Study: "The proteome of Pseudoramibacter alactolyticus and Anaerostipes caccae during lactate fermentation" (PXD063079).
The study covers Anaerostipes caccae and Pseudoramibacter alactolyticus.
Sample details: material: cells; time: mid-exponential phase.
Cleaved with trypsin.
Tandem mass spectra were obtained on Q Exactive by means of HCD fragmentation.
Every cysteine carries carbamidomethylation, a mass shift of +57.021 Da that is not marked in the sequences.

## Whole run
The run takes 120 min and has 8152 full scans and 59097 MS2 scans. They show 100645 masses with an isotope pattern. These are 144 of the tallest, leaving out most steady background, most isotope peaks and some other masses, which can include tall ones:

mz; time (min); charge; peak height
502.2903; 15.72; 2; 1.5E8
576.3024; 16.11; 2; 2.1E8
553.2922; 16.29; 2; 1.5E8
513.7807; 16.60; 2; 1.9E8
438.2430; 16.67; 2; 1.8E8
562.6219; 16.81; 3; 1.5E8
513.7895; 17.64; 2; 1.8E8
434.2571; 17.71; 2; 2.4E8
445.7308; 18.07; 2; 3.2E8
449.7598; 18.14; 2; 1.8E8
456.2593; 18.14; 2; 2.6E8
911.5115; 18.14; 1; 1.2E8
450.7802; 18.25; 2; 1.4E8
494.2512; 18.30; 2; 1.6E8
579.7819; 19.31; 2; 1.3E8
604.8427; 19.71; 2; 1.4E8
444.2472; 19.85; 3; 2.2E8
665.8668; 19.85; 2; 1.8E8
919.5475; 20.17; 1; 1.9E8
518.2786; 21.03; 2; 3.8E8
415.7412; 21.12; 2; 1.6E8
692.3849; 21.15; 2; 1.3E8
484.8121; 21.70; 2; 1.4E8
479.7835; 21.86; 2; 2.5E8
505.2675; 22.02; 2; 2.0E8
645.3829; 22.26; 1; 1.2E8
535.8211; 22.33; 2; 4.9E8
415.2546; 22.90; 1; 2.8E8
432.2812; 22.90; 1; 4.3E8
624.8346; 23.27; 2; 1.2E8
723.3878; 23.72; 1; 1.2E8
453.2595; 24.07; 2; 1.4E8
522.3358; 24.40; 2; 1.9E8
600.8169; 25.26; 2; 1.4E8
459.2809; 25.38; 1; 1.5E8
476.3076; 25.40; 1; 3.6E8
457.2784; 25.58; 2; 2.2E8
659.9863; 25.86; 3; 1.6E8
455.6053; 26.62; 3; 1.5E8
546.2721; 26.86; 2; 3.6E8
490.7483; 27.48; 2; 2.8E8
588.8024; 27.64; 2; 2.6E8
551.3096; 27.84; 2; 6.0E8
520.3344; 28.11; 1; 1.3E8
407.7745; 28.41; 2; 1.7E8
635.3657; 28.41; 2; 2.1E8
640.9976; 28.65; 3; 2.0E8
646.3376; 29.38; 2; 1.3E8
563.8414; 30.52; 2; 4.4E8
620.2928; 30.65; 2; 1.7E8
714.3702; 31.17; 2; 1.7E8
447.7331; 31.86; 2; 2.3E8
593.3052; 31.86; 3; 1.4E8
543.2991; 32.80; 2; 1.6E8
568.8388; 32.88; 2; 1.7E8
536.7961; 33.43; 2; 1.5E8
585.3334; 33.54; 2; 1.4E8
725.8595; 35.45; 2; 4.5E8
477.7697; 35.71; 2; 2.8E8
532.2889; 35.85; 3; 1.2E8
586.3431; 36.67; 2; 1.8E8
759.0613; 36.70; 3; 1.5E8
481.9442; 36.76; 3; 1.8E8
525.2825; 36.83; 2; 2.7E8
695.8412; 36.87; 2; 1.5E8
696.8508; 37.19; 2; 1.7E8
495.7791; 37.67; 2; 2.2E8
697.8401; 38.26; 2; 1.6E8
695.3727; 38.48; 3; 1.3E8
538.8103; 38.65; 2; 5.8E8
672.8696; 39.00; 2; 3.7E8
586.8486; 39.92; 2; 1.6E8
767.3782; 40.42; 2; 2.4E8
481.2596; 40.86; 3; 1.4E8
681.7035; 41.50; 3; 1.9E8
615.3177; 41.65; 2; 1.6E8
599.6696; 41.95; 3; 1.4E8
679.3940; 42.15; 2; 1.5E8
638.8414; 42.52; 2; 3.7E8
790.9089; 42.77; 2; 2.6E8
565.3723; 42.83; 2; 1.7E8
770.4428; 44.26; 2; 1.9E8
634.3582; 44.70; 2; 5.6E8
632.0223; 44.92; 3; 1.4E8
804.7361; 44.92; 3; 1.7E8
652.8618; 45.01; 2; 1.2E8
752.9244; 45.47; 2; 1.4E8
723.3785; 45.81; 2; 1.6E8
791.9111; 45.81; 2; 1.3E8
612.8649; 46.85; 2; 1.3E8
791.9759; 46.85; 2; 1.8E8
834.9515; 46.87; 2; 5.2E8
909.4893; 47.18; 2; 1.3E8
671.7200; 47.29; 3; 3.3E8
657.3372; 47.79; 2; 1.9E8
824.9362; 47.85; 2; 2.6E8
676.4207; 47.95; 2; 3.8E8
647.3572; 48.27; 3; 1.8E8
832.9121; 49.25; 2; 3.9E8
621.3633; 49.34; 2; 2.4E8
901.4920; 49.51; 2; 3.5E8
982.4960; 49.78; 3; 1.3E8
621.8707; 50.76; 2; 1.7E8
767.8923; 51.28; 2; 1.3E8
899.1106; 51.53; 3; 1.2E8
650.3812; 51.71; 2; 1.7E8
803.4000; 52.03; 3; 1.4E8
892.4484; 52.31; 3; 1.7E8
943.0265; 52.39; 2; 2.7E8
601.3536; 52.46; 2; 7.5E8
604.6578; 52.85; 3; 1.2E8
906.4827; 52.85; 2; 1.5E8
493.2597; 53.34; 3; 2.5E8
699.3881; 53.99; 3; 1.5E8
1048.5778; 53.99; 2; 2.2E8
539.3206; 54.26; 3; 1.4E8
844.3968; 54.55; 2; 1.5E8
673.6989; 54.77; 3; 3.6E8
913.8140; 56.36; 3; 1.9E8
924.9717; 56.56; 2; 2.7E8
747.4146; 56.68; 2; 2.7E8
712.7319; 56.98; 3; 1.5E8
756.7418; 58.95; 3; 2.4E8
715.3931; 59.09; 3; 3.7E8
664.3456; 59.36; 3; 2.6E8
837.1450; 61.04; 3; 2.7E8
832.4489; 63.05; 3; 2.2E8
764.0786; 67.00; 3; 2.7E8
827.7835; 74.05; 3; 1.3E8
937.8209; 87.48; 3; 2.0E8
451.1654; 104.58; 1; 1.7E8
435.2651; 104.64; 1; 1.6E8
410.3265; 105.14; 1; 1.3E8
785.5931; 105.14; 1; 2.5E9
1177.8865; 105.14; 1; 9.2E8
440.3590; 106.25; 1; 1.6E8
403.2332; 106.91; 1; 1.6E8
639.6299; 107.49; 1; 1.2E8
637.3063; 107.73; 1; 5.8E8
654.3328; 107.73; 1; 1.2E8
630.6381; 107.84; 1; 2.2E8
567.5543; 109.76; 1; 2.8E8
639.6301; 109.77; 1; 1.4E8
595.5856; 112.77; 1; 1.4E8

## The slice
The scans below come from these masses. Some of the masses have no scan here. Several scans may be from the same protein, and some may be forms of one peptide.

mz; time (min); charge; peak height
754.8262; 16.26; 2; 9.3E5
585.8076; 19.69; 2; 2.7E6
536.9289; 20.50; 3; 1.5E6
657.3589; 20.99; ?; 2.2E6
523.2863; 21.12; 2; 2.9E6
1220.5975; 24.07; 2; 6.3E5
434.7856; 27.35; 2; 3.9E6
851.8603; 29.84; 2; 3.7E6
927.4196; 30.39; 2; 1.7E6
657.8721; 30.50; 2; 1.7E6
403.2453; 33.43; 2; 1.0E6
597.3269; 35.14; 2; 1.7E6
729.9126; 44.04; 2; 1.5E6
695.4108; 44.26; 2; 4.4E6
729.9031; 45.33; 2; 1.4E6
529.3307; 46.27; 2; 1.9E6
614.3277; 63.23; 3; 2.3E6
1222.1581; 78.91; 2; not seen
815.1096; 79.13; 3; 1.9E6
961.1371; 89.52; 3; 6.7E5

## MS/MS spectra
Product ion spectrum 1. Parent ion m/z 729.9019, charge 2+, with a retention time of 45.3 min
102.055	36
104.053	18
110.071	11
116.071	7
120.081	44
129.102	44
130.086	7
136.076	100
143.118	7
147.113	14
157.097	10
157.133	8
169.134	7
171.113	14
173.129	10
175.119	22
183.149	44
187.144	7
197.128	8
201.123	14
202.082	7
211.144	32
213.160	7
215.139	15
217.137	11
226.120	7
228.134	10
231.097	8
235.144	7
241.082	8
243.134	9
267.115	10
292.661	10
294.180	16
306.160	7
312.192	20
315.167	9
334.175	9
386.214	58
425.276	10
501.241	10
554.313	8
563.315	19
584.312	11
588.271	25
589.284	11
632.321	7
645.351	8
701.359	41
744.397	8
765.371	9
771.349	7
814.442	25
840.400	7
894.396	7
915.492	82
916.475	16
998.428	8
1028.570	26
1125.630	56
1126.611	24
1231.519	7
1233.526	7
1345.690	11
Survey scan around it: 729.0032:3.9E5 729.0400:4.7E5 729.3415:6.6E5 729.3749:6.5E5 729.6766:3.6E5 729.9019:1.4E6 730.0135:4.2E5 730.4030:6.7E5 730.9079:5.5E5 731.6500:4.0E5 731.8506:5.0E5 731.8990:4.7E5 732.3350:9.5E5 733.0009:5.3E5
Rank 1: IGYPITLISN[Deamidated]GPGR - 0.99
Peak labels: 175.119 y1 | 386.214 y4 | 501.241 y5 | 588.271 y6 | 701.359 y7 | 814.442 y8 | 915.492 y9 | 1028.570 y10 | 1125.630 y11 | 563.315 y11++ | 1345.690 y13 | 171.113 b2 | 334.175 b3 | 645.351 b6 | 554.313 y11-H2O++ | 143.118 a2 | 173.129 int. IS-CO | 183.149 int. PI-CO | 187.144 int. IT-CO | 197.128 int. IT-H2O | 201.123 int. IS | 211.144 int. PI | 215.139 int. IT | 294.180 int. PIT-H2O | 312.192 int. PIT | 425.276 int. PITL | 136.076 immonium Y

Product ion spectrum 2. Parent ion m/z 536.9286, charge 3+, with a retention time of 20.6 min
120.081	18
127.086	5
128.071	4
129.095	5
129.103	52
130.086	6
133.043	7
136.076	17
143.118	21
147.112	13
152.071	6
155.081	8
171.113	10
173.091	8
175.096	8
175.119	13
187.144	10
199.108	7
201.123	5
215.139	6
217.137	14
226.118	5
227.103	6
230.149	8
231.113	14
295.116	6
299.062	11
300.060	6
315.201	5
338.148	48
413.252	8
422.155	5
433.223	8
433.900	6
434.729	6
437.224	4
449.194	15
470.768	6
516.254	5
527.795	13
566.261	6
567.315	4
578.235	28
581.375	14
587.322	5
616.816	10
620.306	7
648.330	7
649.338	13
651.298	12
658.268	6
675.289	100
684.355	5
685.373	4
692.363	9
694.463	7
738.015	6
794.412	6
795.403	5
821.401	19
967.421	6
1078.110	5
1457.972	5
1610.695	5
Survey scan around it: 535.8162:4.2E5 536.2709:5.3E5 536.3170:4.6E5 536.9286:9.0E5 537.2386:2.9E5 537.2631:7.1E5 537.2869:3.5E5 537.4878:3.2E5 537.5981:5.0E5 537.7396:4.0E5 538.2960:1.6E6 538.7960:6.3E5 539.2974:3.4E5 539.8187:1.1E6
Rank 1: GITKYEELPENCR - 0.99
Peak labels: 175.119 y1 | 449.194 y3 | 578.235 y4 | 675.289 y5 | 338.148 y5++ | 171.113 b2 | 692.363 b6 | 821.401 b7 | 658.268 y5-NH3 | 143.118 a2 | 422.155 int. YEE | 133.043 immonium C(cam) | 136.076 immonium Y

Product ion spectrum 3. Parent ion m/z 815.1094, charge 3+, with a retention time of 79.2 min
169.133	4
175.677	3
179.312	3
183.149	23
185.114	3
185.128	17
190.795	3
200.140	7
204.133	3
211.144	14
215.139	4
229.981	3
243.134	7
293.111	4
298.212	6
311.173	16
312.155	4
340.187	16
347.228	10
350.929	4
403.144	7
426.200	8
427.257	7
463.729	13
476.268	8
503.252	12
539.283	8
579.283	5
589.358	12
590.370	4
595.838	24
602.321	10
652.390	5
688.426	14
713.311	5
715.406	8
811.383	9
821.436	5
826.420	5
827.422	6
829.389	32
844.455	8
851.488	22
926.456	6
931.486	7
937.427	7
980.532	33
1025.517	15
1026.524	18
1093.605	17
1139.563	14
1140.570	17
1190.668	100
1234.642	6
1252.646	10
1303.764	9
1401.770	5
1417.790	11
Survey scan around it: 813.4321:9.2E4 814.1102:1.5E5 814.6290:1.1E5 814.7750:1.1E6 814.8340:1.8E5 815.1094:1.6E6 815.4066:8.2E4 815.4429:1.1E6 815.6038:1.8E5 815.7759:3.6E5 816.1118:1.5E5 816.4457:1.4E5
Rank 1: LALETGEDPVNIPIEYVLESIK picked at isotope +1 - 0.99
Peak labels: 347.228 y3 | 476.268 y4 | 589.358 y5 | 688.426 y6 | 851.488 y7 | 980.532 y8 | 1093.605 y9 | 1190.668 y10 | 595.838 y10++ | 1303.764 y11 | 652.390 y11++ | 1417.790 y12 | 185.128 b2 | 298.212 b3 | 427.257 b4 | 829.389 b8 | 926.456 b9 | 1025.517 b10 | 1139.563 b11 | 1252.646 b12 | 811.383 b8-H2O | 1234.642 b12-H2O | 183.149 int. IP-CO | 211.144 int. IP | 215.139 int. LE-CO | 243.134 int. LE | 293.111 int. EY | 311.173 int. PVN | 312.155 int. DPV | 340.187 int. PIE | 403.144 int. TGED | 426.200 int. DPVN | 503.252 int. PIEY | 602.321 int. PIEYV | 715.406 int. PIEYVL | 1026.524 b10 iso1 | 1140.570 b11 iso1

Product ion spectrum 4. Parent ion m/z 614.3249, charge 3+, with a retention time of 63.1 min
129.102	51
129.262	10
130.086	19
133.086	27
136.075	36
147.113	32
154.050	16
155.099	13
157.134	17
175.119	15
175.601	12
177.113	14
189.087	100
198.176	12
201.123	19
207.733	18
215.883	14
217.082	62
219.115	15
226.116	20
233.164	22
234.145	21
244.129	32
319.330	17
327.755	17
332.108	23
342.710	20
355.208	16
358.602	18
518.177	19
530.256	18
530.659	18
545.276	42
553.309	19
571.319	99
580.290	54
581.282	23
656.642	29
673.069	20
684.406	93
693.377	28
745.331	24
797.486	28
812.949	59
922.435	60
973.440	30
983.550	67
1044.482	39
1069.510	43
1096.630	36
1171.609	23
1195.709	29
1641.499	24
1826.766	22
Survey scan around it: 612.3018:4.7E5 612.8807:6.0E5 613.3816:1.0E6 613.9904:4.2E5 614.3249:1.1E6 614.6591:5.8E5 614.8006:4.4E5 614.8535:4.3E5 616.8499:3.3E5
Rank 1: SEDADKVIDALLHSLSK - 0.90
Peak labels: 147.113 y1 | 234.145 y2 | 571.319 y5 | 684.406 y6 | 797.486 y7 | 983.550 y9 | 1096.630 y10 | 1195.709 y11 | 812.949 y15++ | 217.082 b2 | 332.108 b3 | 518.177 b5 | 745.331 b7 | 973.440 b9 | 1044.482 b10 | 129.102 y1-H2O | 130.086 y1-NH3 | 553.309 y5-H2O | 189.087 a2 | 201.123 int. SL | 244.129 int. DK

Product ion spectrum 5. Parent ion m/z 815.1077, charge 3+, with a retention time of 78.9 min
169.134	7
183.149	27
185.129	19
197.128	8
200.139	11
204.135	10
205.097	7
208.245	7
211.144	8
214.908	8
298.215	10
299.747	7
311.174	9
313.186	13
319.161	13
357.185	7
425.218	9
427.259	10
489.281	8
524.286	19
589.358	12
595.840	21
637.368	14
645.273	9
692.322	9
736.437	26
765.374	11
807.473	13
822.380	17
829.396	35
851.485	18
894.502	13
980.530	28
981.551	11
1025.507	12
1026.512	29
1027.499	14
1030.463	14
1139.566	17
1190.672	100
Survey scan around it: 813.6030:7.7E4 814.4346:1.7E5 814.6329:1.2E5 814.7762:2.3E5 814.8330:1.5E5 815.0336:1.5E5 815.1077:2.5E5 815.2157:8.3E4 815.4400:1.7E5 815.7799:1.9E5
Rank 1: LALETGEDPVNIPIEYVLESIK picked at isotope +1 - 0.90
Peak labels: 589.358 y5 | 851.485 y7 | 980.530 y8 | 1190.672 y10 | 595.840 y10++ | 807.473 y14++ | 185.129 b2 | 298.215 b3 | 427.259 b4 | 829.396 b8 | 1025.507 b10 | 1139.566 b11 | 169.134 int. PV-CO | 183.149 int. IP-CO | 197.128 int. PV | 211.144 int. IP | 311.174 int. PVN | 1026.512 b10 iso1

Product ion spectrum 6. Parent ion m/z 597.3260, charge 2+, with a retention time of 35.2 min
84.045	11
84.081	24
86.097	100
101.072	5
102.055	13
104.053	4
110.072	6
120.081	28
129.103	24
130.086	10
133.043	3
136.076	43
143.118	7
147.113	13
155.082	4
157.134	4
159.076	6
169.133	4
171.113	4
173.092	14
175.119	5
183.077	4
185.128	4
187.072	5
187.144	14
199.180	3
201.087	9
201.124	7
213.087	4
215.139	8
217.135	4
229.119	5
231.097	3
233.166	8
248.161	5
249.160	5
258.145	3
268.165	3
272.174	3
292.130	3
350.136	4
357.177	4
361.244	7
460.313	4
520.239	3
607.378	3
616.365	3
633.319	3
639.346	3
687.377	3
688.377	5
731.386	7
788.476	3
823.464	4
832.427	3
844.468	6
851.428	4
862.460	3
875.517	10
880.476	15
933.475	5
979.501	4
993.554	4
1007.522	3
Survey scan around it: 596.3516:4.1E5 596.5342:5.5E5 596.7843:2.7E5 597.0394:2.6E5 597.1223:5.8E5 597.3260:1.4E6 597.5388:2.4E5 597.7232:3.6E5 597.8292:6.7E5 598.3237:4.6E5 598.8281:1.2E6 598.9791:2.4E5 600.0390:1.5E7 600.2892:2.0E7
Rank 1: EALGSEFVLTK - 0.99
Peak labels: 147.113 y1 | 248.161 y2 | 361.244 y3 | 460.313 y4 | 607.378 y5 | 880.476 y8 | 993.554 y9 | 201.087 b2 | 129.103 y1-H2O | 130.086 y1-NH3 | 862.460 y8-H2O | 183.077 b2-H2O | 102.055 a1 | 173.092 a2 | 143.118 int. LG-CO | 157.134 int. AL-CO | 171.113 int. LG | 185.128 int. AL | 187.144 int. LT-CO | 215.139 int. LT | 258.145 int. LGS | 84.045 immonium E-H2O | 84.081 immonium K-NH3 | 86.097 immonium L/I | 120.081 immonium F

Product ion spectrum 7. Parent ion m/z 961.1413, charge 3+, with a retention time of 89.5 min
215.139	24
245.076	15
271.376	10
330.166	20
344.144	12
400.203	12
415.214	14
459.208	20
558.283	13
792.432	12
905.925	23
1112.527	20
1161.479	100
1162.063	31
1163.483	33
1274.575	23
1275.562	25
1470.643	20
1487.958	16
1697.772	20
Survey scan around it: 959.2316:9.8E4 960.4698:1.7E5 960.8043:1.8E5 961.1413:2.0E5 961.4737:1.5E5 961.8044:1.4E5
Rank 1: TLDEVVNWLLDLGHIPSFCTACYR picked at isotope +2 - 0.60; alternatively TLDEVVN[Deamidated]WLLDLGHIPSFCTACYR picked at isotope +1 - 0.30
Peak labels, taking the likeliest candidate: 1161.479 y9 | 1274.575 y10 | 215.139 b2 | 330.166 b3 | 459.208 b4 | 558.283 b5 | 245.076 int. DE | 344.144 int. DEV

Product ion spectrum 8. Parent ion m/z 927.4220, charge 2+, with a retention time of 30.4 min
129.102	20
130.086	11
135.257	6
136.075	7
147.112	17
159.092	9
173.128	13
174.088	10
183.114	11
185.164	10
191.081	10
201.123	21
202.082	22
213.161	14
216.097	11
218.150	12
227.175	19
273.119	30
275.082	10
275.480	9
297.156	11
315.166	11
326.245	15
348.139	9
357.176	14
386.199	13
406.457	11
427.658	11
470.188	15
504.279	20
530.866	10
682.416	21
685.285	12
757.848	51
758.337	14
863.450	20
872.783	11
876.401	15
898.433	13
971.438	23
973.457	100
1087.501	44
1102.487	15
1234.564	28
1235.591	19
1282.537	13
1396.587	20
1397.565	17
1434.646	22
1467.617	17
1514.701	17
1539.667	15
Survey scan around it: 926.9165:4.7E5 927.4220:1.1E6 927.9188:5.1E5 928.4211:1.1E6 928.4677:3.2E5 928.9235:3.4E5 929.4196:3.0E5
Rank 1: SGQIANCCGPNAMMTLK picked at isotope +1 - 0.85; alternatively other - 0.15
Peak labels: 147.112 y1 | 1282.537 y11 | 1396.587 y12 | 1467.617 y13 | 273.119 b3 | 386.199 b4 | 129.102 y1-H2O | 130.086 y1-NH3

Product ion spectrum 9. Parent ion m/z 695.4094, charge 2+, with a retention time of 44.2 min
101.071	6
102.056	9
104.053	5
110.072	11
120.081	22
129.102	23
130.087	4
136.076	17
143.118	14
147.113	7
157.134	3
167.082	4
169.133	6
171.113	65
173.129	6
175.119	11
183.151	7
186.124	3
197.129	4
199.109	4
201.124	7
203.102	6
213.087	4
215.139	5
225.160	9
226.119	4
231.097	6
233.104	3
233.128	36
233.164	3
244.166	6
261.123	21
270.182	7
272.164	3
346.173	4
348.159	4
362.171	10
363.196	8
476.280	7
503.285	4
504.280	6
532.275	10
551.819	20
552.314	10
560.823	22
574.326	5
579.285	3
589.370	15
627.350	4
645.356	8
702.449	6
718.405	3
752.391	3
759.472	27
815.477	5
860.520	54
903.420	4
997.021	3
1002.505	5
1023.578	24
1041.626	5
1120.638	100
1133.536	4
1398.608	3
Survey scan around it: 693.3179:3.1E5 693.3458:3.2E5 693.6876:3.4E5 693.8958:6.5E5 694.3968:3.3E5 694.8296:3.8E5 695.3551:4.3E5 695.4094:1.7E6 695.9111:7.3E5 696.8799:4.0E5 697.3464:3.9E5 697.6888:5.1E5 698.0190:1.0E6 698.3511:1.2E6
Rank 1: VAVPYTGIIISTR - 0.99
Peak labels: 175.119 y1 | 363.196 y3 | 476.280 y4 | 589.370 y5 | 702.449 y6 | 759.472 y7 | 860.520 y8 | 1023.578 y9 | 1120.638 y10 | 560.823 y10++ | 171.113 b2 | 270.182 b3 | 346.173 y3-NH3 | 503.285 y9-H2O++ | 551.819 y10-H2O++ | 552.314 y10-NH3++ | 143.118 a2 | 169.133 int. VP-CO | 173.129 int. IS-CO | 197.129 int. VP | 201.124 int. IS | 233.128 int. PY-CO | 261.123 int. PY | 362.171 int. PYT | 532.275 int. PYTGI | 645.356 int. PYTGII | 136.076 immonium Y

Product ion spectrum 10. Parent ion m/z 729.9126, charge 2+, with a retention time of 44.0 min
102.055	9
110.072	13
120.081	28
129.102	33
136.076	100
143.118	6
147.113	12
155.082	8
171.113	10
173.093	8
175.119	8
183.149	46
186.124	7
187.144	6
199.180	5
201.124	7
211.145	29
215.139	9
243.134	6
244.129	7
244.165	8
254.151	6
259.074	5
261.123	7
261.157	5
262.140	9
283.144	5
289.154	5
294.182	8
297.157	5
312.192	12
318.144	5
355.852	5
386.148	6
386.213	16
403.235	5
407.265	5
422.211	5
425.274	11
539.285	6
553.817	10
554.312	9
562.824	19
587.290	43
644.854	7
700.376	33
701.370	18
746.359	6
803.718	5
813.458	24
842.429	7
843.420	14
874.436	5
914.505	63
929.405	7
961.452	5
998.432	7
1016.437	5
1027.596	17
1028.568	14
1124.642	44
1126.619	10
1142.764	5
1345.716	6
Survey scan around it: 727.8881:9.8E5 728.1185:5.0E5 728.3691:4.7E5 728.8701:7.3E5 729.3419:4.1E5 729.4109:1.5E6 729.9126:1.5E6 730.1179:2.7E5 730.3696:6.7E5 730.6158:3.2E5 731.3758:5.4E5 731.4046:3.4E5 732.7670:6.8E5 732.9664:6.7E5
Rank 1: IGYPITLISNGPGR picked at isotope +1 - 0.99
Peak labels: 175.119 y1 | 386.213 y4 | 587.290 y6 | 700.376 y7 | 813.458 y8 | 914.505 y9 | 1027.596 y10 | 1124.642 y11 | 562.824 y11++ | 171.113 b2 | 553.817 y11-H2O++ | 554.312 y11-NH3++ | 143.118 a2 | 155.082 int. GP | 183.149 int. PI-CO | 187.144 int. IT-CO | 201.124 int. IS | 211.145 int. PI | 215.139 int. IT | 261.123 int. YP | 294.182 int. PIT-H2O | 312.192 int. PIT | 318.144 int. GYP | 425.274 int. PITL | 136.076 immonium Y

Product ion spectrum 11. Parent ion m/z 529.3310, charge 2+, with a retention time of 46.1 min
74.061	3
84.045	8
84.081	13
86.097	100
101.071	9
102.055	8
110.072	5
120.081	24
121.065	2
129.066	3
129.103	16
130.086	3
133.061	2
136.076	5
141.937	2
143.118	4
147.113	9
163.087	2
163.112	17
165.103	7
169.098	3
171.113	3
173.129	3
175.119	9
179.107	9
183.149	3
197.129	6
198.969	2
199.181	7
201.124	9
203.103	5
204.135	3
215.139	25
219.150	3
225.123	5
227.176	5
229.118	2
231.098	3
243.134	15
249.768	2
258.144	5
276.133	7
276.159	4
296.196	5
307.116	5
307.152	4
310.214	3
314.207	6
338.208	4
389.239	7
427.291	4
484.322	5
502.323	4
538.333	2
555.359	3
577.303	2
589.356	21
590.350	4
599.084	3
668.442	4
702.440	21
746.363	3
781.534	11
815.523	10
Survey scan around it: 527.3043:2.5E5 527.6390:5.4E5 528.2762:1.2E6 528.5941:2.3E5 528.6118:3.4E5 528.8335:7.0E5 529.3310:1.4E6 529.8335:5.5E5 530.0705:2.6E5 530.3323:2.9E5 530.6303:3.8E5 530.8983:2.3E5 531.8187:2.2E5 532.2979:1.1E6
Rank 1: ELIISIIEK - 0.99
Peak labels: 147.113 y1 | 389.239 y3 | 502.323 y4 | 589.356 y5 | 702.440 y6 | 815.523 y7 | 243.134 b2 | 129.103 y1-H2O | 130.086 y1-NH3 | 258.144 y2-H2O | 225.123 b2-H2O | 338.208 b3-H2O | 102.055 a1 | 215.139 a2 | 173.129 int. IS-CO | 199.181 int. LI-CO | 201.124 int. IS | 227.176 int. LI | 296.196 int. IIS-H2O | 314.207 int. IIS | 427.291 int. LIIS | 84.045 immonium E-H2O | 84.081 immonium K-NH3 | 86.097 immonium L/I

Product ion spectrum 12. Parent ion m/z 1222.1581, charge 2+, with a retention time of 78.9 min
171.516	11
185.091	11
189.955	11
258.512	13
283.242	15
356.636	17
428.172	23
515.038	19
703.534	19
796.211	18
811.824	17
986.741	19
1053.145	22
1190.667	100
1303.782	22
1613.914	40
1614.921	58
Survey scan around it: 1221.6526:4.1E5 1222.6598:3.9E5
Rank 1: LALETGEDPVNIPIEYVLESIK picked at isotope +1 - 0.60; alternatively other - 0.40
Peak labels: 1190.667 y10 | 1613.914 y14 | 1614.921 y14 iso1

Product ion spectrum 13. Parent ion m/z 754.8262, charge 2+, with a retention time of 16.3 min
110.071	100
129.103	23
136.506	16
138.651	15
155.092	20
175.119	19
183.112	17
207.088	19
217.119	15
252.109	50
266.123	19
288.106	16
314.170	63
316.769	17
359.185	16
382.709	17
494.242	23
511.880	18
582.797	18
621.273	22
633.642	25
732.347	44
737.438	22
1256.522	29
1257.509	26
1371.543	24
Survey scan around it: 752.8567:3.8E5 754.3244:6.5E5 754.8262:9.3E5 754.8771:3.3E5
Rank 1: HNYAYHTEAMDR picked at isotope +1 - 0.60; alternatively other - 0.40
Peak labels: 175.119 y1 | 621.273 y5 | 1256.522 y10 | 252.109 b2 | 110.071 immonium H

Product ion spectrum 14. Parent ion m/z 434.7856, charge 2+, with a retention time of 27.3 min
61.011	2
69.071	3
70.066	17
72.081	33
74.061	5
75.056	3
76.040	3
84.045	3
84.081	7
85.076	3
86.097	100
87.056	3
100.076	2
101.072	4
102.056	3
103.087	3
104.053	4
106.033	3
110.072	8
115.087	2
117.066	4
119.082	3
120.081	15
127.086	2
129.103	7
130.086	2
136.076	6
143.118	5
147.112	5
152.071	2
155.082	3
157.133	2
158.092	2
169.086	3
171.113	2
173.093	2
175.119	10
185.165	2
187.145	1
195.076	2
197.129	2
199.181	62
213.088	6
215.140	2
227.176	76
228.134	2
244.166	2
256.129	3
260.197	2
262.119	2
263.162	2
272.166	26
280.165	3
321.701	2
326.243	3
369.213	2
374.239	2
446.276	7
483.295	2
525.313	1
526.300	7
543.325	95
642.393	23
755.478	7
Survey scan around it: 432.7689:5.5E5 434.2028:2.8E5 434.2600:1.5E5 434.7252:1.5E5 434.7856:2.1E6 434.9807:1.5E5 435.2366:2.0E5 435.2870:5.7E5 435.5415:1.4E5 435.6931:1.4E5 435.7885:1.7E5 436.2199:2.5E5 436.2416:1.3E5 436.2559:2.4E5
Rank 1: ILVPGTLR - 0.99
Peak labels: 175.119 y1 | 446.276 y4 | 543.325 y5 | 272.166 y5++ | 642.393 y6 | 321.701 y6++ | 755.478 y7 | 227.176 b2 | 326.243 b3 | 158.092 y1-NH3 | 525.313 y5-H2O | 526.300 y5-NH3 | 263.162 y5-H2O++ | 199.181 a2 | 127.086 int. PG-CO | 155.082 int. PG | 187.145 int. TL-CO | 197.129 int. VP | 215.140 int. TL | 256.129 int. PGT | 369.213 int. PGTL | 70.066 immonium P | 72.081 immonium V | 74.061 immonium T | 86.097 immonium L/I

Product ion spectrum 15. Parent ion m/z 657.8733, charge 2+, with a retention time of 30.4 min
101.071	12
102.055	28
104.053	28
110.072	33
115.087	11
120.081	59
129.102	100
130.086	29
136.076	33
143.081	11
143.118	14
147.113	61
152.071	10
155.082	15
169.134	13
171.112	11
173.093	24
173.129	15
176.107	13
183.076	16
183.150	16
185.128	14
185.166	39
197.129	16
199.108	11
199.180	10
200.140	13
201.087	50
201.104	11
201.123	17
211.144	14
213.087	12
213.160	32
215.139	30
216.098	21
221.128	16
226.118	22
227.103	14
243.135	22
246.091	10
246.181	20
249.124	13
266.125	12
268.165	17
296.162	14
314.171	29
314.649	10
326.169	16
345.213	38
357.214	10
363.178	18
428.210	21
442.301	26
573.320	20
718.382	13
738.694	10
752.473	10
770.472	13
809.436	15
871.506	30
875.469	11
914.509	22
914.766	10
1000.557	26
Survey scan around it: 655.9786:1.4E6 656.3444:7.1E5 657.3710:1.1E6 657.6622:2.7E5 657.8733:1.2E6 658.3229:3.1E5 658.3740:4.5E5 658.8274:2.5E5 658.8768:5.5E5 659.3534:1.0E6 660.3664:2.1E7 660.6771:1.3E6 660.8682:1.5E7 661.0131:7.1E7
Rank 1: EALETITNPVVK picked at isotope +1 - 0.99
Peak labels: 147.113 y1 | 246.181 y2 | 442.301 y4 | 770.472 y7 | 1000.557 y9 | 201.087 b2 | 314.171 b3 | 129.102 y1-H2O | 130.086 y1-NH3 | 752.473 y7-H2O | 183.076 b2-H2O | 296.162 b3-H2O | 102.055 a1 | 173.093 a2

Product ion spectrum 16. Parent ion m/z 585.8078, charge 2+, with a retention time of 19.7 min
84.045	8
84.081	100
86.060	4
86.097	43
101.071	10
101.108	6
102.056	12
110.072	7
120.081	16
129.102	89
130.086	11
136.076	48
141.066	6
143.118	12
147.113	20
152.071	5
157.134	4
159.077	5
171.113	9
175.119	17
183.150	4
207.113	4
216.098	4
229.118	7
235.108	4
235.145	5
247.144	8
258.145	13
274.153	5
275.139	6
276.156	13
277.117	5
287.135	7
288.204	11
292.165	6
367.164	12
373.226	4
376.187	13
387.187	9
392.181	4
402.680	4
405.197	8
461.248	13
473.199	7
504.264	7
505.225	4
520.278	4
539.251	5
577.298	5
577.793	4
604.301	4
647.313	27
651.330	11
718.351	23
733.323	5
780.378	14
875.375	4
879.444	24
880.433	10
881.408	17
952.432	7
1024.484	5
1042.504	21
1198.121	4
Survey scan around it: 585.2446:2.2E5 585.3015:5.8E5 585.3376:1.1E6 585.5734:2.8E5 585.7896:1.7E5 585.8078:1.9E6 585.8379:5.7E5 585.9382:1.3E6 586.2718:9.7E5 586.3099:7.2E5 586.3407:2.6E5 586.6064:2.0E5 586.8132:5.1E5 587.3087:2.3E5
Rank 1: KYVEFVEEK - 0.99
Peak labels: 147.113 y1 | 276.156 y2 | 405.197 y3 | 504.264 y4 | 651.330 y5 | 780.378 y6 | 879.444 y7 | 1042.504 y8 | 292.165 b2 | 520.278 b4 | 1024.484 b8 | 129.102 y1-H2O | 130.086 y1-NH3 | 258.145 y2-H2O | 387.187 y3-H2O | 274.153 b2-H2O | 275.139 b2-NH3 | 373.226 b3-H2O | 101.108 a1 | 577.298 prec-NH3++ | 376.187 int. VEF | 392.181 int. YVE | 505.225 int. EFVE | 539.251 int. YVEF | 84.045 immonium E-H2O | 84.081 immonium K-NH3 | 102.056 immonium E | 120.081 immonium F | 136.076 immonium Y

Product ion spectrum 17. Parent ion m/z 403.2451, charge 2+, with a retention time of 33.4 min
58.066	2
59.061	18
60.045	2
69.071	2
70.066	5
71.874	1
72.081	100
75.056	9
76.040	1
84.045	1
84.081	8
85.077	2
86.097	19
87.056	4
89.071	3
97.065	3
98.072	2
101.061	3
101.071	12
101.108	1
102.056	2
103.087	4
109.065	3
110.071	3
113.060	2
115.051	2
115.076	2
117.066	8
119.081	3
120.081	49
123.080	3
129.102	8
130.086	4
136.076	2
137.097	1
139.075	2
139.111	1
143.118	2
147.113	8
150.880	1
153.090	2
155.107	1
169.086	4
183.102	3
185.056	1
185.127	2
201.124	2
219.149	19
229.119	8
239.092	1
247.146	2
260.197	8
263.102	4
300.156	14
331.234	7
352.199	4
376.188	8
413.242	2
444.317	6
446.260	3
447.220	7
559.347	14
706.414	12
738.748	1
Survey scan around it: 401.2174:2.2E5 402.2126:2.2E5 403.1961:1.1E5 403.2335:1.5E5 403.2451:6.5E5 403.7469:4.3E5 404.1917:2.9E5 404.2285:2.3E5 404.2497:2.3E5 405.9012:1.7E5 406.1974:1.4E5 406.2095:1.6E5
Rank 1: VFDLAIK - 0.99
Peak labels: 147.113 y1 | 260.197 y2 | 331.234 y3 | 444.317 y4 | 559.347 y5 | 706.414 y6 | 247.146 b2 | 129.102 y1-H2O | 130.086 y1-NH3 | 219.149 a2 | 185.127 int. LA | 201.124 int. DL-CO | 229.119 int. DL | 263.102 int. FD | 300.156 int. DLA | 376.188 int. FDL | 413.242 int. DLAI | 447.220 int. FDLA | 72.081 immonium V | 84.081 immonium K-NH3 | 86.097 immonium L/I | 101.108 immonium K | 120.081 immonium F

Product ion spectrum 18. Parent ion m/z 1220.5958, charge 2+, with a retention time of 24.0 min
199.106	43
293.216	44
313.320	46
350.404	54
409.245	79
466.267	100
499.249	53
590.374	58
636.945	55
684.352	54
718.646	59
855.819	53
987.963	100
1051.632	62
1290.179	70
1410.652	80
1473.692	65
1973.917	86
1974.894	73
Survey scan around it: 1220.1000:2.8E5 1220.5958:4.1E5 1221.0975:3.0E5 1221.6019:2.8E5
Rank 1: unassigned

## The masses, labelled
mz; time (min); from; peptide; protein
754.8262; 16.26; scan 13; HNYAYHTEAMDR picked at isotope +1 (uncertain); hydG, if the peptide is right
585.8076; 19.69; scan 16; KYVEFVEEK; purA
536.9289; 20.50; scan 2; GITKYEELPENCR; purA
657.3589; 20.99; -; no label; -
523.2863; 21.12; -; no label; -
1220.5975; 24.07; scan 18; no label; -
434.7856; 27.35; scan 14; ILVPGTLR; mraZ
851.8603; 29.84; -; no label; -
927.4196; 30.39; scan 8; SGQIANCCGPNAMMTLK picked at isotope +1; hydG
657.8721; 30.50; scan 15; EALETITNPVVK picked at isotope +1; hydG
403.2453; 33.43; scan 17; VFDLAIK; hydG
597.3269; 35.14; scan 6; EALGSEFVLTK; mraZ
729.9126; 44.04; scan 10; IGYPITLISNGPGR picked at isotope +1; purA
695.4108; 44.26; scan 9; VAVPYTGIIISTR; hydG
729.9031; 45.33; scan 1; IGYPITLISN[Deamidated]GPGR; purA
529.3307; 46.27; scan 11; ELIISIIEK; hydG
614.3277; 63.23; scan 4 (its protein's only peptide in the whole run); SEDADKVIDALLHSLSK; DUF5105 domain-containing protein (B0MAR4) (rests on one peptide)
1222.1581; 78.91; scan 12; LALETGEDPVNIPIEYVLESIK picked at isotope +1 (uncertain); hydG, if the peptide is right
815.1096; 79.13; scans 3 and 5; LALETGEDPVNIPIEYVLESIK picked at isotope +1; hydG
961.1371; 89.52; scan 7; TLDEVVNWLLDLGHIPSFCTACYR picked at isotope +2 (uncertain); hydG

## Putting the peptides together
- Scans 1, 2, 10 and 16: 3 peptides of Adenylosuccinate synthetase (purA, B0MBL3, Anaerostipes caccae). These scans cover residues 383-418 of its 428 residues.
- Scans 3, 5, 7, 8, 9, 11, 15 and 17: 7 peptides of Iron-only hydrogenase maturation rSAM protein HydG (hydG, B0MAS3, Anaerostipes caccae). These scans cover residues 33-41, 68-74, 137-158, 308-320, 368-391, 405-421 and 442-453 of its 472 residues. Scans 12 and 13 may belong here too.
- Scans 6 and 14: 2 peptides of Transcriptional regulator MraZ (mraZ, B0M969, Anaerostipes caccae). These scans cover residues 24-34 and 87-94 of its 143 residues.